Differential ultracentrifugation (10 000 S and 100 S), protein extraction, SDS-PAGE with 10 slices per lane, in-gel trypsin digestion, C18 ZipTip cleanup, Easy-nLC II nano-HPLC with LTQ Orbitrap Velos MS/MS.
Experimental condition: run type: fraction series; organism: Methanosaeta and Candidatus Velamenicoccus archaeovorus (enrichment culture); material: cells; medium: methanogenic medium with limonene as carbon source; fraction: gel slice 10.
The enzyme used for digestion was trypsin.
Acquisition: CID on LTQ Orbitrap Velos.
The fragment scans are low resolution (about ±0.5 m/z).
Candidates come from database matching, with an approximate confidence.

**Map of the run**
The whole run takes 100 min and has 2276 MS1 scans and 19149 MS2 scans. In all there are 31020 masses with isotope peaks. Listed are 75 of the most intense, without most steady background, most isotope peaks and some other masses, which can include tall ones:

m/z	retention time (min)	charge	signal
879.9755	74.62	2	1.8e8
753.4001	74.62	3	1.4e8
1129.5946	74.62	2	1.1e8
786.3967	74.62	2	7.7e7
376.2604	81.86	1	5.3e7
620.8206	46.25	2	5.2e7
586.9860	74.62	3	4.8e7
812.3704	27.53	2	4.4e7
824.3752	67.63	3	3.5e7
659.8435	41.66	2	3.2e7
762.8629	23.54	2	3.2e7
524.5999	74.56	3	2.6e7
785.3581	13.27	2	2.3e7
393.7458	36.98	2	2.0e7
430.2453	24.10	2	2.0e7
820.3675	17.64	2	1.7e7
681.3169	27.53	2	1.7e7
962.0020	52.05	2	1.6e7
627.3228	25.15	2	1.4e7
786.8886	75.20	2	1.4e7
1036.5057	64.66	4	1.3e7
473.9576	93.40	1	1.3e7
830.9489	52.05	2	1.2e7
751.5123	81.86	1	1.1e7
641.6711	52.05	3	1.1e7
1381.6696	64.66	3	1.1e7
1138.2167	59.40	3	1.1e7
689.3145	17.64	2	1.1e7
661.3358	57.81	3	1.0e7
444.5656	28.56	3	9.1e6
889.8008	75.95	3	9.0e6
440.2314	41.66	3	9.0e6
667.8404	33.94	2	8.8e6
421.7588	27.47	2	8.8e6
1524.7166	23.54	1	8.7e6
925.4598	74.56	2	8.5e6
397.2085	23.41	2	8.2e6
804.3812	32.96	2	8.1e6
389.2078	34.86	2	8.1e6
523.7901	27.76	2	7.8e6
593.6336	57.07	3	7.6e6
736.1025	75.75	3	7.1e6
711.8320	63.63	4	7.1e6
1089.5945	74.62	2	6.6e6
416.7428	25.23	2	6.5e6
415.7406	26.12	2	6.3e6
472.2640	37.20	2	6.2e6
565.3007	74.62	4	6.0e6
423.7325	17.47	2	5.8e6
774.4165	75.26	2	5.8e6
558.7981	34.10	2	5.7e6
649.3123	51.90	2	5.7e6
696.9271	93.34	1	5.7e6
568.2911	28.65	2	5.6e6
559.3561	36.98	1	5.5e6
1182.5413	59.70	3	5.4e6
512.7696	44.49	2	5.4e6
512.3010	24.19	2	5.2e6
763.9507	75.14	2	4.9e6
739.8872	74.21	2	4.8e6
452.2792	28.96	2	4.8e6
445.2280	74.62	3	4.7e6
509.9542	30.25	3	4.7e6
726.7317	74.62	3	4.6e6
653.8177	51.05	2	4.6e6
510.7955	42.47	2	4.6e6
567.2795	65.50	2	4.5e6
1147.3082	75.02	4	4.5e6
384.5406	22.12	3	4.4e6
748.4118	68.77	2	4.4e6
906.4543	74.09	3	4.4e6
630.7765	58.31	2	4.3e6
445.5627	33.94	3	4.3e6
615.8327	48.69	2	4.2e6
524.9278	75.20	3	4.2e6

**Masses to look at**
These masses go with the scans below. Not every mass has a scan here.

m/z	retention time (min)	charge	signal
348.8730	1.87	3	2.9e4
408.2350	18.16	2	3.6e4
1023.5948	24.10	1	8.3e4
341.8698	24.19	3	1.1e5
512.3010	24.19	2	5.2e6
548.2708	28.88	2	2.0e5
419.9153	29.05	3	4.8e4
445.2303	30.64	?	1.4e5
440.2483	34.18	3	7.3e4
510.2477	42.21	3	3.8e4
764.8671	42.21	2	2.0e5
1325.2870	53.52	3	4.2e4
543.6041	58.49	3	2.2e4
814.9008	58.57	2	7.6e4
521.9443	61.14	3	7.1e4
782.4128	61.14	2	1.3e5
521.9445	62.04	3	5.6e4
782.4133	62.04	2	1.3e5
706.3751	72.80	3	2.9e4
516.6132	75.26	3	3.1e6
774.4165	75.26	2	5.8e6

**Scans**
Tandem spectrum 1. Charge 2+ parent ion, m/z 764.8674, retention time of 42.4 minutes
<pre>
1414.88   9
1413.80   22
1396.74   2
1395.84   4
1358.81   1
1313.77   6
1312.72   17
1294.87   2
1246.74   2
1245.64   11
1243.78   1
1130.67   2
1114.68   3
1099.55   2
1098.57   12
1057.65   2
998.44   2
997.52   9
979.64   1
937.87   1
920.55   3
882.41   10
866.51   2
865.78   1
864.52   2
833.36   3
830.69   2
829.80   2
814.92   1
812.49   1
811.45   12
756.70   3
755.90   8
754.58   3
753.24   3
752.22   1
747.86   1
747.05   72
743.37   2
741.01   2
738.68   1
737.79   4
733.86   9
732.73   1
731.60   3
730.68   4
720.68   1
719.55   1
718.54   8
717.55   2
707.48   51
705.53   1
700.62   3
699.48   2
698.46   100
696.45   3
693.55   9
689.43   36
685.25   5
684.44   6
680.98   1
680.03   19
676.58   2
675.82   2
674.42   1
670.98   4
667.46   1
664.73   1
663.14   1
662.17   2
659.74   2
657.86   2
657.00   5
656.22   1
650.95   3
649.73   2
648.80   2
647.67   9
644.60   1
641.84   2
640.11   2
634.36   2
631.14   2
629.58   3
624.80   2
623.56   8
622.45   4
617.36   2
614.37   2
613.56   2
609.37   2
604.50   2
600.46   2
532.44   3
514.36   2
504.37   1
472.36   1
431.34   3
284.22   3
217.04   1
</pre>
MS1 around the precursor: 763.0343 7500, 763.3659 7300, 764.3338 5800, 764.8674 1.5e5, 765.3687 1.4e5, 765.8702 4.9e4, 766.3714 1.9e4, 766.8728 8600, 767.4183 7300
Suggested sequence: AVIFTDADSHGPTTP
Posterior probability: 99%
Peaks accounted for:
mz,ion
284.22,b3
431.34,b4
532.44,b5
609.37,y6
623.56,y12^2
670.98,y13-18^2
680.03,y13^2
696.45,y7
698.46,b14-18^2
707.48,b14^2
718.54,b7
719.55,b7+i
755.90,precursor-18^2
811.45,y8
812.49,y8+i
833.36,b8
882.41,y9
920.55,b9
997.52,y10
998.44,y10+i
1057.65,b10
1098.57,y11
1099.55,y11+i
1114.68,b11
1245.64,y12
1246.74,y12+i
1312.72,b13
1313.77,b13+i
1395.84,b14-18
1396.74,b14-18+i
1413.80,b14
1414.88,b14+i

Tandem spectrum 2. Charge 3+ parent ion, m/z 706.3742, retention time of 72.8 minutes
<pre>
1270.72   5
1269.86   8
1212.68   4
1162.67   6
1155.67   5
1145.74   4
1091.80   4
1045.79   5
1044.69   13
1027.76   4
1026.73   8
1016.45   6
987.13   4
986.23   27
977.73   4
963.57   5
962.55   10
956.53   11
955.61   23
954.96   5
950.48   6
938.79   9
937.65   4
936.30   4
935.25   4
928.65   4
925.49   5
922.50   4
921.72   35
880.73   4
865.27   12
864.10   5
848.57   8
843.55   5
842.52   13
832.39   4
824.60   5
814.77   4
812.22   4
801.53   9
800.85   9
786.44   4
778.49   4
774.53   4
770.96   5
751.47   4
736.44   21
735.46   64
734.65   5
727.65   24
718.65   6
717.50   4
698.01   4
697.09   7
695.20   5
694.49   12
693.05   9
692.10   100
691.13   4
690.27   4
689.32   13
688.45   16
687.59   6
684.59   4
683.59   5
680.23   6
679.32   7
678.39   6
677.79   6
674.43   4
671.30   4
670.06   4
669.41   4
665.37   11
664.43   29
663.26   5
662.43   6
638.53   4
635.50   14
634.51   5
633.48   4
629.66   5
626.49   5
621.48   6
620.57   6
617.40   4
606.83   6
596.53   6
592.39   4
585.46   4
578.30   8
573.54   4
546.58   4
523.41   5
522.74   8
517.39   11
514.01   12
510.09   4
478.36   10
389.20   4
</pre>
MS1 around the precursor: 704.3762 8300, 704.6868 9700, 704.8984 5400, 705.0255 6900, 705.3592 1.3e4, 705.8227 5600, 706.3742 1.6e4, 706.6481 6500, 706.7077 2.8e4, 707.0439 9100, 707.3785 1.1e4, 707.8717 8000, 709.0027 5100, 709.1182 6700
Suggested sequence: SPSIESQLIAENIAFQLEK
Posterior probability: 99%
Peaks accounted for:
mz,ion
389.20,y3
478.36,b9^2
514.01,b10^2
517.39,y4
578.30,b11^2
635.50,b12^2
664.43,y5
665.37,y5+i
692.10,b13^2
727.65,b14^2
735.46,y6
736.44,y6+i
800.85,b15^2
842.52,b8
843.55,b8+i
848.57,y7
865.27,b16^2
921.72,b17^2
955.61,b9
956.53,b9+i
962.55,y8
963.57,y8+i
986.23,b18^2
1026.73,b10
1027.76,b10+i
1155.67,b11
1162.67,y10

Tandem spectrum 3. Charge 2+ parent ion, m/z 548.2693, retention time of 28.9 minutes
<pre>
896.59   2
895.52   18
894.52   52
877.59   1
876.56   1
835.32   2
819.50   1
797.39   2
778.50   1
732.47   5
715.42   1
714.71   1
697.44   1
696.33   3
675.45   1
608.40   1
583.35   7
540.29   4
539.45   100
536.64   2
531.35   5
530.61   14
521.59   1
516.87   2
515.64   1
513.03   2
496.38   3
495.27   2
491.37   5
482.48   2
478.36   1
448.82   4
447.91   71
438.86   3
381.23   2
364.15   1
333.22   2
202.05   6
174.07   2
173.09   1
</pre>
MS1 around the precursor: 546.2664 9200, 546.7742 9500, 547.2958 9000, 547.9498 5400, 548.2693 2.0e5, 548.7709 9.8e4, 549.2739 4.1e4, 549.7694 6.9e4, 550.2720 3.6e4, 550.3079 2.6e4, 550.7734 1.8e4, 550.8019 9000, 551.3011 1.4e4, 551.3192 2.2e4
Suggested sequence: NSPTLSDYAK
Posterior probability: 99%
Peaks accounted for:
mz,ion
174.07,a2
202.05,b2
381.23,y3
438.86,y8-18^2
447.91,y8^2
491.37,y9^2
539.45,precursor-18^2
696.33,y6
697.44,y6+i
894.52,y8
895.52,y8+i

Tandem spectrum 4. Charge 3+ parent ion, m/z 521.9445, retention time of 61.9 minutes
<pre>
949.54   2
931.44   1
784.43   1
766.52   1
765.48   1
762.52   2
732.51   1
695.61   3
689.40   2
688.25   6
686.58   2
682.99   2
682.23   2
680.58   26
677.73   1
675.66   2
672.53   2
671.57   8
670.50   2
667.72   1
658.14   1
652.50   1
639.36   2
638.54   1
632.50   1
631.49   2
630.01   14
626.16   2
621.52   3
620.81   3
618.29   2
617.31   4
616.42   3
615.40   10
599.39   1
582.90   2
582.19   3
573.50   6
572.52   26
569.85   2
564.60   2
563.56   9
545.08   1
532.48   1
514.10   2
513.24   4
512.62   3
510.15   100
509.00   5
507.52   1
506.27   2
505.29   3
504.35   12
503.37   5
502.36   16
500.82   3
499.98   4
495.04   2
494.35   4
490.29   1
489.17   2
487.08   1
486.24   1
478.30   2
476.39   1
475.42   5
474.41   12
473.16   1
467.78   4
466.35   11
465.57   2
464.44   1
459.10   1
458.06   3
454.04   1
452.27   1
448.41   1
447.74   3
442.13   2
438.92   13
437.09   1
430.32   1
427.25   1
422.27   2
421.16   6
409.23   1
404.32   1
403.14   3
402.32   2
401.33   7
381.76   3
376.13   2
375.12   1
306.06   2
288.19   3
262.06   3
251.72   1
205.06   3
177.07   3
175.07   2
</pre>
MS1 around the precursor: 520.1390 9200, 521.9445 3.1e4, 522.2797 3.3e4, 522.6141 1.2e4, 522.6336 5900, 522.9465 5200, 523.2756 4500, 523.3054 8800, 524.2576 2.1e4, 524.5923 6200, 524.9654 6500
Suggested sequence: GFTDPVANM(+15.99)LTLIR
Posterior probability: 99%
Peaks accounted for:
mz,ion
175.07,y1
177.07,a2
205.06,b2
306.06,b3
381.76,y6^2
401.33,y3
402.32,y3+i
403.14,b4-18
421.16,b4
422.27,b4+i
438.92,y7^2
466.35,b9-18^2
474.41,y8^2
502.36,y4
503.37,y4+i
563.56,y10-18^2
572.52,y10^2
615.40,y5
616.42,y5+i
617.31,b6
618.29,b6+i
630.01,y11^2 or b12-18^2
671.57,y12-18^2
680.58,y12^2
688.25,b7
689.40,b7+i

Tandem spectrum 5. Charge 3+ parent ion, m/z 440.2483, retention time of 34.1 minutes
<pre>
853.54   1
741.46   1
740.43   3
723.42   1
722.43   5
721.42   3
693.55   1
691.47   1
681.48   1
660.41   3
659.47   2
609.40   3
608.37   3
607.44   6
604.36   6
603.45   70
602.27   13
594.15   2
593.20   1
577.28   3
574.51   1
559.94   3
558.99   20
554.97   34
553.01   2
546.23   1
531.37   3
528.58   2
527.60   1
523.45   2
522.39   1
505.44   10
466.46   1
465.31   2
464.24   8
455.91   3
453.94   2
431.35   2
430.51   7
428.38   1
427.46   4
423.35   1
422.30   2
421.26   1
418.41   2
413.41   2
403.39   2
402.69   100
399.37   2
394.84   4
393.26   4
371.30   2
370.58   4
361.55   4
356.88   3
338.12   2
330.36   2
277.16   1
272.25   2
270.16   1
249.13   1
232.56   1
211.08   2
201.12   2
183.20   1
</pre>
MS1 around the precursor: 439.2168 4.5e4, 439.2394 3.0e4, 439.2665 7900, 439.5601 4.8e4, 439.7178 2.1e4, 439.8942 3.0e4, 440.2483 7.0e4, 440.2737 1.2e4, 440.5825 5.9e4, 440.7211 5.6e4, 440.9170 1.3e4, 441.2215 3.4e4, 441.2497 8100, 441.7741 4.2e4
Suggested sequence: IPVVLHEGAMPR
Posterior probability: 99%
Peaks accounted for:
mz,ion
211.08,b2
394.84,b7^2
402.69,y11^3
455.91,y8^2
505.44,y9^2
531.37,y5
554.97,y10^2
603.45,y11^2
659.47,b6
660.41,y6

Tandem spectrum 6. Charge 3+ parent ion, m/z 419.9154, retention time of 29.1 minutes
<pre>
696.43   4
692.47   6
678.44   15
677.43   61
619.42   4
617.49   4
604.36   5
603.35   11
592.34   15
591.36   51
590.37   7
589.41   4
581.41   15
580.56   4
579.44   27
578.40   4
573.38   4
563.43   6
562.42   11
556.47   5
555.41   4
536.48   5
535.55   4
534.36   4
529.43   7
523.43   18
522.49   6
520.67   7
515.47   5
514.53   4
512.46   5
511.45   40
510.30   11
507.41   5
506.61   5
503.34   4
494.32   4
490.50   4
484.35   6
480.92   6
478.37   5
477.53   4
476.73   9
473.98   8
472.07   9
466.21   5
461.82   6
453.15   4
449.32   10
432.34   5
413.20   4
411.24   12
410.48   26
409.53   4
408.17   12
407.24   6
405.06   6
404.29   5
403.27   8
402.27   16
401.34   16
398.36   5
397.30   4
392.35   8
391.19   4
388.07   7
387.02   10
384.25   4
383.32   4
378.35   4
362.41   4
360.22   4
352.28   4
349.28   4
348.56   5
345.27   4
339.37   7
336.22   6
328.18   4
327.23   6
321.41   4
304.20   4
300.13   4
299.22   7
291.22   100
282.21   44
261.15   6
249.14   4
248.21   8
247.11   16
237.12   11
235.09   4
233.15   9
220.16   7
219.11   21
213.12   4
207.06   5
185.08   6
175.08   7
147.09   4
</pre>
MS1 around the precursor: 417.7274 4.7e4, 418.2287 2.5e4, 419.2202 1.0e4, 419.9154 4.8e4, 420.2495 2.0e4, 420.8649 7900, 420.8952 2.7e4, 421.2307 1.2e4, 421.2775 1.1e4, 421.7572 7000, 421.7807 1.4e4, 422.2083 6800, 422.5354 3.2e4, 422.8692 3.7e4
Suggested sequence: VHVLIDPSIHK
Posterior probability: 99%
Peaks accounted for:
mz,ion
219.11,b2-18
233.15,y6^3
237.12,b2
291.22,y5^2
336.22,b3
397.30,y3
449.32,b4
484.35,y4
511.45,y9^2
562.42,b5
581.41,y5
677.43,b6
678.44,b6+i
696.43,y6

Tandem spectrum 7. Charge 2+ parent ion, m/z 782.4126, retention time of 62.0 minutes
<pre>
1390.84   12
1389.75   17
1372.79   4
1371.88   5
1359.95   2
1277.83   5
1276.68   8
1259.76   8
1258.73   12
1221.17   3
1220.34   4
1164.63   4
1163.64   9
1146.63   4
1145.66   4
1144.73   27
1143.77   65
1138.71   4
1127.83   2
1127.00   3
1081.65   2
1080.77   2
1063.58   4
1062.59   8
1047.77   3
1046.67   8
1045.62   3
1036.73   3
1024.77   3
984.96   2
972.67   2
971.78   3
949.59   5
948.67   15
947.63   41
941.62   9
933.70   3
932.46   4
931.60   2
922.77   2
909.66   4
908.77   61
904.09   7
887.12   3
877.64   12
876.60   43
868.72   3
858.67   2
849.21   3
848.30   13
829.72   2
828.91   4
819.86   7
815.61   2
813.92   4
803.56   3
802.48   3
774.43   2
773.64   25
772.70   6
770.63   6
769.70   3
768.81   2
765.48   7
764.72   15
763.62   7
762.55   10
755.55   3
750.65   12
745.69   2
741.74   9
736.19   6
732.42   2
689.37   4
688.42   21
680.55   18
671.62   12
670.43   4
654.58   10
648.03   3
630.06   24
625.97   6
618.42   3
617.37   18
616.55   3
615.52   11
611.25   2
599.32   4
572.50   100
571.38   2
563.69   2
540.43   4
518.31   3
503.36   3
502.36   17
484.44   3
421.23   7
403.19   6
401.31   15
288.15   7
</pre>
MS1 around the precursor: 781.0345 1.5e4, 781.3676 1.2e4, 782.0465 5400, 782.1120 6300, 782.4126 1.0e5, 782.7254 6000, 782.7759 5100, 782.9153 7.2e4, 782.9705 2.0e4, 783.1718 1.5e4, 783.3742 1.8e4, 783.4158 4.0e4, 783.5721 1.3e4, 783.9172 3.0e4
The same neutral mass as scan 4, in a different charge state and at about the same time. Shared peaks include that scan's b4, b6, b7, y3, y4, y5, y10^2 and y12^2.
Suggested sequence: GFTDPVANM(+15.99)LTLIR
Posterior probability: 99%
Peaks accounted for:
mz,ion
401.31,y3
403.19,b4-18
421.23,b4
484.44,y4-18
502.36,y4
503.36,y4+i
518.31,b5
572.50,y10^2
599.32,b6-18
615.52,y5
616.55,y5+i
617.37,b6
618.42,b6+i
630.06,y11^2
670.43,b7-18
671.62,y12-18^2
680.55,y12^2
688.42,b7
689.37,b7+i
762.55,y6
763.62,y6+i
773.64,precursor-18^2
802.48,b8
858.67,y7-18
876.60,y7
877.64,y7+i
932.46,b9-17
947.63,y8
948.67,y8+i
1045.62,b10-17
1046.67,y9
1047.77,y9+i
1062.59,b10
1063.58,b10+i
1143.77,y10
1144.73,y10+i
1163.64,b11
1164.63,b11+i
1258.73,y11
1276.68,b12
1277.83,b12+i
1389.75,b13
1390.84,b13+i

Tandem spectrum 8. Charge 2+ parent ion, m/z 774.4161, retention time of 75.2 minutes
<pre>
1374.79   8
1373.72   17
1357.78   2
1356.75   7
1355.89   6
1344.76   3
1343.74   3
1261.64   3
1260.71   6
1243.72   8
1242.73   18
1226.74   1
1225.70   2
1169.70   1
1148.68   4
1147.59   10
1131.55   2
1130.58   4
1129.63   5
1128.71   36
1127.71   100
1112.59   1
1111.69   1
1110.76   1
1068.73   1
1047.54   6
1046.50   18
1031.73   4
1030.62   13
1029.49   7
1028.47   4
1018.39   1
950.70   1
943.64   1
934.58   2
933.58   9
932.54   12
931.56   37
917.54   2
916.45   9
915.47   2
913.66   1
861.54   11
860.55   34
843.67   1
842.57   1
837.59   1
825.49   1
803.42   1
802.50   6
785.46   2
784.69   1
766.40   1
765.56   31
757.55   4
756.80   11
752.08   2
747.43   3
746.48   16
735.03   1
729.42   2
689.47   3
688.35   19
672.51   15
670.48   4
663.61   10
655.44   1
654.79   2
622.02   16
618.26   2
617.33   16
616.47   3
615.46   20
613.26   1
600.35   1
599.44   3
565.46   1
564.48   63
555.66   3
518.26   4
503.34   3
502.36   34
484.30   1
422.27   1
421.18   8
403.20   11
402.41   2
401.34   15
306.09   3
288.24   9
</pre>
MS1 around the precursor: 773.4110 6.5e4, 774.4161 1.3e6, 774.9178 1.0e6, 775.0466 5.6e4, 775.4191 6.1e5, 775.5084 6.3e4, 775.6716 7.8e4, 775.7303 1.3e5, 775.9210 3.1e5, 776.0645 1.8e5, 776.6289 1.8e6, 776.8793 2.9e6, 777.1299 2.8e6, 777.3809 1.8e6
Relative to scan 7, this peptide measures about 15.99 Da lighter. Shared peaks include that scan's b4, b5, b6, b7, b8, y3, y4 and y5. Moved by the same mass: scan 7's b10 to 1046.50, b11 to 1147.59, b12 to 1260.71, b13 to 1373.72, y6 to 746.48.
Suggested sequence: GFTDPVANMLTLIR
Posterior probability: 99%
Peaks accounted for:
mz,ion
288.24,y2
306.09,b3
401.34,y3
402.41,y3+i
403.20,b4-18
421.18,b4
422.27,b4+i
502.36,y4
503.34,y4+i
518.26,b5
564.48,y10^2
599.44,b6-18
600.35,b6-18+i
615.46,y5
616.47,y5+i
617.33,b6
618.26,b6+i
622.02,y11^2
663.61,y12-18^2
670.48,b7-18
672.51,y12^2
688.35,b7
689.47,b7+i
746.48,y6
747.43,y6+i
765.56,precursor-18^2
785.46,b8-17
802.50,b8
803.42,b8+i
860.55,y7
861.54,y7+i
915.47,b9-18
916.45,b9-17
917.54,b9-17+i
931.56,y8
932.54,y8+i
1028.47,b10-18
1029.49,b10-17
1030.62,y9
1031.73,y9+i
1046.50,b10
1047.54,b10+i
1127.71,y10
1128.71,y10+i
1147.59,b11
1148.68,b11+i
1242.73,y11
1260.71,b12
1261.64,b12+i
1343.74,y12
1344.76,y12+i
1356.75,b13-17
1357.78,b13-17+i
1373.72,b13
1374.79,b13+i

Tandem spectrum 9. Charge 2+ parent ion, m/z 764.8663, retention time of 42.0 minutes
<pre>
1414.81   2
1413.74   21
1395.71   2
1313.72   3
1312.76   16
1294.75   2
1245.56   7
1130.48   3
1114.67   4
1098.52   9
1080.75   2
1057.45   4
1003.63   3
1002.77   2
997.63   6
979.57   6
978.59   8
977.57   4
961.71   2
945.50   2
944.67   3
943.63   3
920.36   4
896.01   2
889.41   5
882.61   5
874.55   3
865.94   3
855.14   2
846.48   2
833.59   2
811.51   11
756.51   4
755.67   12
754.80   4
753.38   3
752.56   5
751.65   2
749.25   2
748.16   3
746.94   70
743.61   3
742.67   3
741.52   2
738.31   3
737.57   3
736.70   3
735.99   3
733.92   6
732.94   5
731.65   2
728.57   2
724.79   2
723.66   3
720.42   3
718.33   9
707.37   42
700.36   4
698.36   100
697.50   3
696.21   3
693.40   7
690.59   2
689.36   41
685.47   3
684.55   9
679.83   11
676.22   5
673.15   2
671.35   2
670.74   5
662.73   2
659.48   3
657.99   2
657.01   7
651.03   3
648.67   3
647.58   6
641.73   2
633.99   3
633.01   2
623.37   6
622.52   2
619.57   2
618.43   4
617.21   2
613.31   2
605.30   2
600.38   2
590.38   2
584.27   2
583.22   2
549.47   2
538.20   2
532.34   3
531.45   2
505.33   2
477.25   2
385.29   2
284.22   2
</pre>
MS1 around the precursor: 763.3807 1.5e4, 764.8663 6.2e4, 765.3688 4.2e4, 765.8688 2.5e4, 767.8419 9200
The same precursor as scan 1 and at about the same time. Shared peaks include that scan's b14, b14^2, y8, y9, y10, y11, y12 and y13^2.
Suggested sequence: AVIFTDADSHGPTTP
Posterior probability: 99%
Peaks accounted for:
mz,ion
532.34,b5
647.58,b6
648.67,b6+i
679.83,y13^2
698.36,b14-18^2
707.37,b14^2
718.33,b7
755.67,precursor-18^2
811.51,y8
833.59,b8
882.61,y9
997.63,y10
1057.45,b10
1098.52,y11
1114.67,b11
1245.56,y12
1294.75,b13-18
1312.76,b13
1313.72,b13+i
1395.71,b14-18
1413.74,b14
1414.81,b14+i

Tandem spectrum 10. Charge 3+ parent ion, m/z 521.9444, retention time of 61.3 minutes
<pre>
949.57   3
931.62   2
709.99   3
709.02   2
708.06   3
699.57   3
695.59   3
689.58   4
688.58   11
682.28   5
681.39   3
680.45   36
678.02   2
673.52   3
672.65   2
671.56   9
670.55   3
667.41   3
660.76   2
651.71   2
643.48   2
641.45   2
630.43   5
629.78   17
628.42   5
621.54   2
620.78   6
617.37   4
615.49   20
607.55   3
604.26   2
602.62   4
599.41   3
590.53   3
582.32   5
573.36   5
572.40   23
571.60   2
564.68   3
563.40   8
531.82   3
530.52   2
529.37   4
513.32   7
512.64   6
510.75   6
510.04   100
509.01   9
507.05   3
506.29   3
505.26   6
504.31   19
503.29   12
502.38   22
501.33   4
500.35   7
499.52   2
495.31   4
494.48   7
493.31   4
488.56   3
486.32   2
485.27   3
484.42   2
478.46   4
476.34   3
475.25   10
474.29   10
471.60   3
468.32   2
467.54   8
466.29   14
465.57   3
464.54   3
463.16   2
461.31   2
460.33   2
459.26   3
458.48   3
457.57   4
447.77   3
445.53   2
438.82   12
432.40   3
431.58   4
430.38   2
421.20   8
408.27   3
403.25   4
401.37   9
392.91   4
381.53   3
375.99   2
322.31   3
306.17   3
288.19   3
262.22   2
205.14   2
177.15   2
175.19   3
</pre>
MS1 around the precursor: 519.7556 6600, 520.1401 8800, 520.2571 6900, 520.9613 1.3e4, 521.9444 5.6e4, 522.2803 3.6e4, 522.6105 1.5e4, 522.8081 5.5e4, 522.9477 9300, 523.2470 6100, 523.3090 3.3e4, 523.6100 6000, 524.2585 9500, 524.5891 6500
Same precursor as scan 4. Shared peaks include scan 4's y1, y3, y4, y5, y7^2, y8^2, y10^2 and y12^2.
Suggested sequence: GFTDPVANM(+15.99)LTLIR
Posterior probability: 99%
Peaks accounted for:
mz,ion
175.19,y1
177.15,a2
205.14,b2
306.17,b3
401.37,y3
403.25,b4-18
421.20,b4
438.82,y7^2
466.29,b9-18^2
474.29,y8^2
475.25,b9^2
484.42,y4-18
502.38,y4
572.40,y10^2
615.49,y5
617.37,b6
629.78,y11^2 or b12-18^2
671.56,y12-18^2
680.45,y12^2

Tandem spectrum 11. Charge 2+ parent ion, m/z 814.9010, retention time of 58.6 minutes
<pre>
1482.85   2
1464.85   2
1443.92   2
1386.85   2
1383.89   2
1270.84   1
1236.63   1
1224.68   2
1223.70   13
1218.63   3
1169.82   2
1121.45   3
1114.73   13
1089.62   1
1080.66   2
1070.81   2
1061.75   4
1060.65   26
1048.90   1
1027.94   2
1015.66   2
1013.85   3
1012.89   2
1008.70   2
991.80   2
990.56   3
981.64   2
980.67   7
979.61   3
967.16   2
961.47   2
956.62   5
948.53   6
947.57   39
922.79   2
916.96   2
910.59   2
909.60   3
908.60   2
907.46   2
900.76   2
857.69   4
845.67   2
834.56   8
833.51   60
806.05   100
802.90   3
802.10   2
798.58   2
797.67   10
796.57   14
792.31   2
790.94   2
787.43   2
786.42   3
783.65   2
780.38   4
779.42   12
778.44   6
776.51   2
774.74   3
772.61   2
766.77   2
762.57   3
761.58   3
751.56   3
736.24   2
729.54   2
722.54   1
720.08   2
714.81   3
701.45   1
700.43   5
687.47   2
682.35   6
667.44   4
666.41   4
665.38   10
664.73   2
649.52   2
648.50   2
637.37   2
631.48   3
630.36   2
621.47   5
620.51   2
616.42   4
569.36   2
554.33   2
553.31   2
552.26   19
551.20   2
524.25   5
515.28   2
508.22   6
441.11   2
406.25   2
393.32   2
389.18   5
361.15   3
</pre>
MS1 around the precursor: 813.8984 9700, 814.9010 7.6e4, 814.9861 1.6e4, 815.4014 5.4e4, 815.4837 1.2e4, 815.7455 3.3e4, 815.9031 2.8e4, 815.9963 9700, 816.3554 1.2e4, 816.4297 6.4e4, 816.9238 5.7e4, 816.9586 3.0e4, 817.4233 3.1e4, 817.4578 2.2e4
Suggested sequence: QGGYYLNPDIDFVK
Posterior probability: 99%
Peaks accounted for:
mz,ion
389.18,b4-17
508.22,y4
552.26,b5-17
553.31,b5-17+i
621.47,y5
665.38,b6-17
666.41,b6-17+i
682.35,b6
778.44,b7-18
779.42,b7-17
780.38,b7-17+i
796.57,b7
806.05,precursor-18^2
833.51,y7
834.56,y7+i
947.57,y8
948.53,y8+i
990.56,b9-18
1060.65,y9
1061.75,y9+i
1121.45,b10
1218.63,b11-18
1223.70,y10
1224.68,y10+i

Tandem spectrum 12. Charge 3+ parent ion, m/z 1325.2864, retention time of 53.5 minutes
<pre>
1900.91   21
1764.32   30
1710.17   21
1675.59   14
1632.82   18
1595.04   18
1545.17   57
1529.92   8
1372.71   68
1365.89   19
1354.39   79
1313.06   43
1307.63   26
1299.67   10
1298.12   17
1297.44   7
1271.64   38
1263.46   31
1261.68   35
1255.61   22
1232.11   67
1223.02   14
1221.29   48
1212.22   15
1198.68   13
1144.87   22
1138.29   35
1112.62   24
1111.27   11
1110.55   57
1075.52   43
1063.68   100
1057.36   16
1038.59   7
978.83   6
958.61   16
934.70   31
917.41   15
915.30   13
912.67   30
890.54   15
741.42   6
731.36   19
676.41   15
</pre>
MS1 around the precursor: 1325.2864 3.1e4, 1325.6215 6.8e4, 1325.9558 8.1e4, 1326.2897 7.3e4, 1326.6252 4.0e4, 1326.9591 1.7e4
Suggested sequence: unassigned

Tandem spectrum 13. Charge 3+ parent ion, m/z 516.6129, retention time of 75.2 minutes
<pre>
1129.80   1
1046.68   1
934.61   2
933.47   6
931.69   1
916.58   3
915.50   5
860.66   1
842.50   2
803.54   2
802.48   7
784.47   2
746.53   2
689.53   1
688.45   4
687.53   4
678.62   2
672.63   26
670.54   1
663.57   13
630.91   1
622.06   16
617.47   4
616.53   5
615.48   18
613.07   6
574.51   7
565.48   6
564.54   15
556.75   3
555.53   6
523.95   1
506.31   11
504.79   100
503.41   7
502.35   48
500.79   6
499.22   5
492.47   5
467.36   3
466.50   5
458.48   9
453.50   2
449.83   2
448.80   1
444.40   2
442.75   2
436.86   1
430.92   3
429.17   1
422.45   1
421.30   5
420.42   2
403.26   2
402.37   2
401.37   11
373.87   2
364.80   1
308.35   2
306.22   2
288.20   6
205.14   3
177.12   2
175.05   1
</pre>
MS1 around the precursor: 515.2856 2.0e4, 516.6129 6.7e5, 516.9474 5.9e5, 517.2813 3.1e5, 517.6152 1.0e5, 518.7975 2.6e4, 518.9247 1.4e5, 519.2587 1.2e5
Same neutral mass as scan 8, at another charge and at about the same time. Recurring here: scan 8's b7, b8, y3, y4, y5, y6, y10^2 and y12^2.
Suggested sequence: GFTDPVANMLTLIR
Posterior probability: 99%
Peaks accounted for:
mz,ion
177.12,a2
205.14,b2
306.22,b3
308.35,y5^2
373.87,y6^2
401.37,y3
402.37,y3+i
421.30,b4
422.45,b4+i
430.92,y7^2
458.48,b9-18^2
466.50,y8^2
502.35,y4
503.41,y4+i
564.54,y10^2
574.51,b11^2
615.48,y5
616.53,y5+i
622.06,y11^2 or b12-18^2
663.57,y12-18^2
672.63,y12^2
687.53,b13^2
688.45,b7
689.53,b7+i
746.53,y6
784.47,b8-18
802.48,b8
803.54,b8+i
915.50,b9-18
916.58,b9-18+i
933.47,b9
934.61,b9+i

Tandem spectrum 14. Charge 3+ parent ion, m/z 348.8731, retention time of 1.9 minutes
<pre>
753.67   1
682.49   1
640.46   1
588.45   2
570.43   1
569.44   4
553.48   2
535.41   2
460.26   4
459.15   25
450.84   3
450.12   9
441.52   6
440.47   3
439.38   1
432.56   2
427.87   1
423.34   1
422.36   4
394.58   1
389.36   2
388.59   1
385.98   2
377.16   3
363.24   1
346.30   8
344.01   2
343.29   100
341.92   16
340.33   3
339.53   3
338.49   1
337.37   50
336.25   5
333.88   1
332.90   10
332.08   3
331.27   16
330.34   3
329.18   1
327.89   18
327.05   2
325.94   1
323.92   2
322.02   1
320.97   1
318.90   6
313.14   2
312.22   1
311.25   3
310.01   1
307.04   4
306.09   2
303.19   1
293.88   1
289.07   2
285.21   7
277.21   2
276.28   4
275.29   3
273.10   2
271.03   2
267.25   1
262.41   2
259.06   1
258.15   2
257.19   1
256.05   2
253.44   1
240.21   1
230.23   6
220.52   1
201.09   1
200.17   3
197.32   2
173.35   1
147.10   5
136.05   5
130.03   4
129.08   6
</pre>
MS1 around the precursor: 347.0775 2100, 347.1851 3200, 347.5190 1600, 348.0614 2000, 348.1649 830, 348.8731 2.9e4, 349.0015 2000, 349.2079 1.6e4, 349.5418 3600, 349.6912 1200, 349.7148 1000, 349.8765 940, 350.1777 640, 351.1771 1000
Suggested sequence: KKAEELAQK
Posterior probability: 99%
Peaks accounted for:
mz,ion
147.10,y1
230.23,y4^2
275.29,y2
346.30,y3
459.15,y4
460.26,y4+i
588.45,y5

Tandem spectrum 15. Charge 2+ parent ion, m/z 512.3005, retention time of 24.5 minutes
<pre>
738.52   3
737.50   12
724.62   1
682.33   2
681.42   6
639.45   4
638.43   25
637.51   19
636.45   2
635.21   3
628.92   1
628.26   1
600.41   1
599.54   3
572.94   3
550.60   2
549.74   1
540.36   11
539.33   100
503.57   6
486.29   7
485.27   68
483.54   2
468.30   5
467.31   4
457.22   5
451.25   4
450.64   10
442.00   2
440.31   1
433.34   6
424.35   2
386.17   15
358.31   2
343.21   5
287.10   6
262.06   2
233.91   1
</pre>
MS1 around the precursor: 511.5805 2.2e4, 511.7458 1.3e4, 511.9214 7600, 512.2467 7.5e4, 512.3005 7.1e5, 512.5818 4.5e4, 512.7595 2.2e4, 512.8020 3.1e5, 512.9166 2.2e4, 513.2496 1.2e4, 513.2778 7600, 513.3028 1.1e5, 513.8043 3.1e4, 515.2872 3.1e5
Suggested sequence: TGQVVPVPAR
Posterior probability: 99%
Peaks accounted for:
mz,ion
287.10,b3
343.21,y3
386.17,b4
424.35,y4-18
433.34,y8^2
467.31,b5-18
468.30,b5-17
485.27,b5
486.29,b5+i
539.33,y5
540.36,y5+i
638.43,y6
639.45,y6+i
681.42,b7
682.33,b7+i
737.50,y7
738.52,y7+i

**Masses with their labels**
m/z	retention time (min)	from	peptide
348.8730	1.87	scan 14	KKAEELAQK
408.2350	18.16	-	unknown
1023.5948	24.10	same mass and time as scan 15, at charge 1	TGQVVPVPAR
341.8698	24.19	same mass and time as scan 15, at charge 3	TGQVVPVPAR
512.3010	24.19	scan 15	TGQVVPVPAR
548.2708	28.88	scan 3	NSPTLSDYAK
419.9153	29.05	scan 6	VHVLIDPSIHK
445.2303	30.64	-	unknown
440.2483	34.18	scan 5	IPVVLHEGAMPR
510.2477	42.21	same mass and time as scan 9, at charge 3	AVIFTDADSHGPTTP
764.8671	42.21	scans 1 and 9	AVIFTDADSHGPTTP
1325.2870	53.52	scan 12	unknown
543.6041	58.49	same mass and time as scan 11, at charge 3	QGGYYLNPDIDFVK
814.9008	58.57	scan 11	QGGYYLNPDIDFVK
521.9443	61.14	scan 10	GFTDPVANM(+15.99)LTLIR
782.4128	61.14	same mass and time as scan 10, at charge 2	GFTDPVANM(+15.99)LTLIR
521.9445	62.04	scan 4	GFTDPVANM(+15.99)LTLIR
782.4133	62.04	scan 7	GFTDPVANM(+15.99)LTLIR
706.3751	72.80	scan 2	SPSIESQLIAENIAFQLEK
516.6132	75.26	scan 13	GFTDPVANMLTLIR
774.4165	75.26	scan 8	GFTDPVANMLTLIR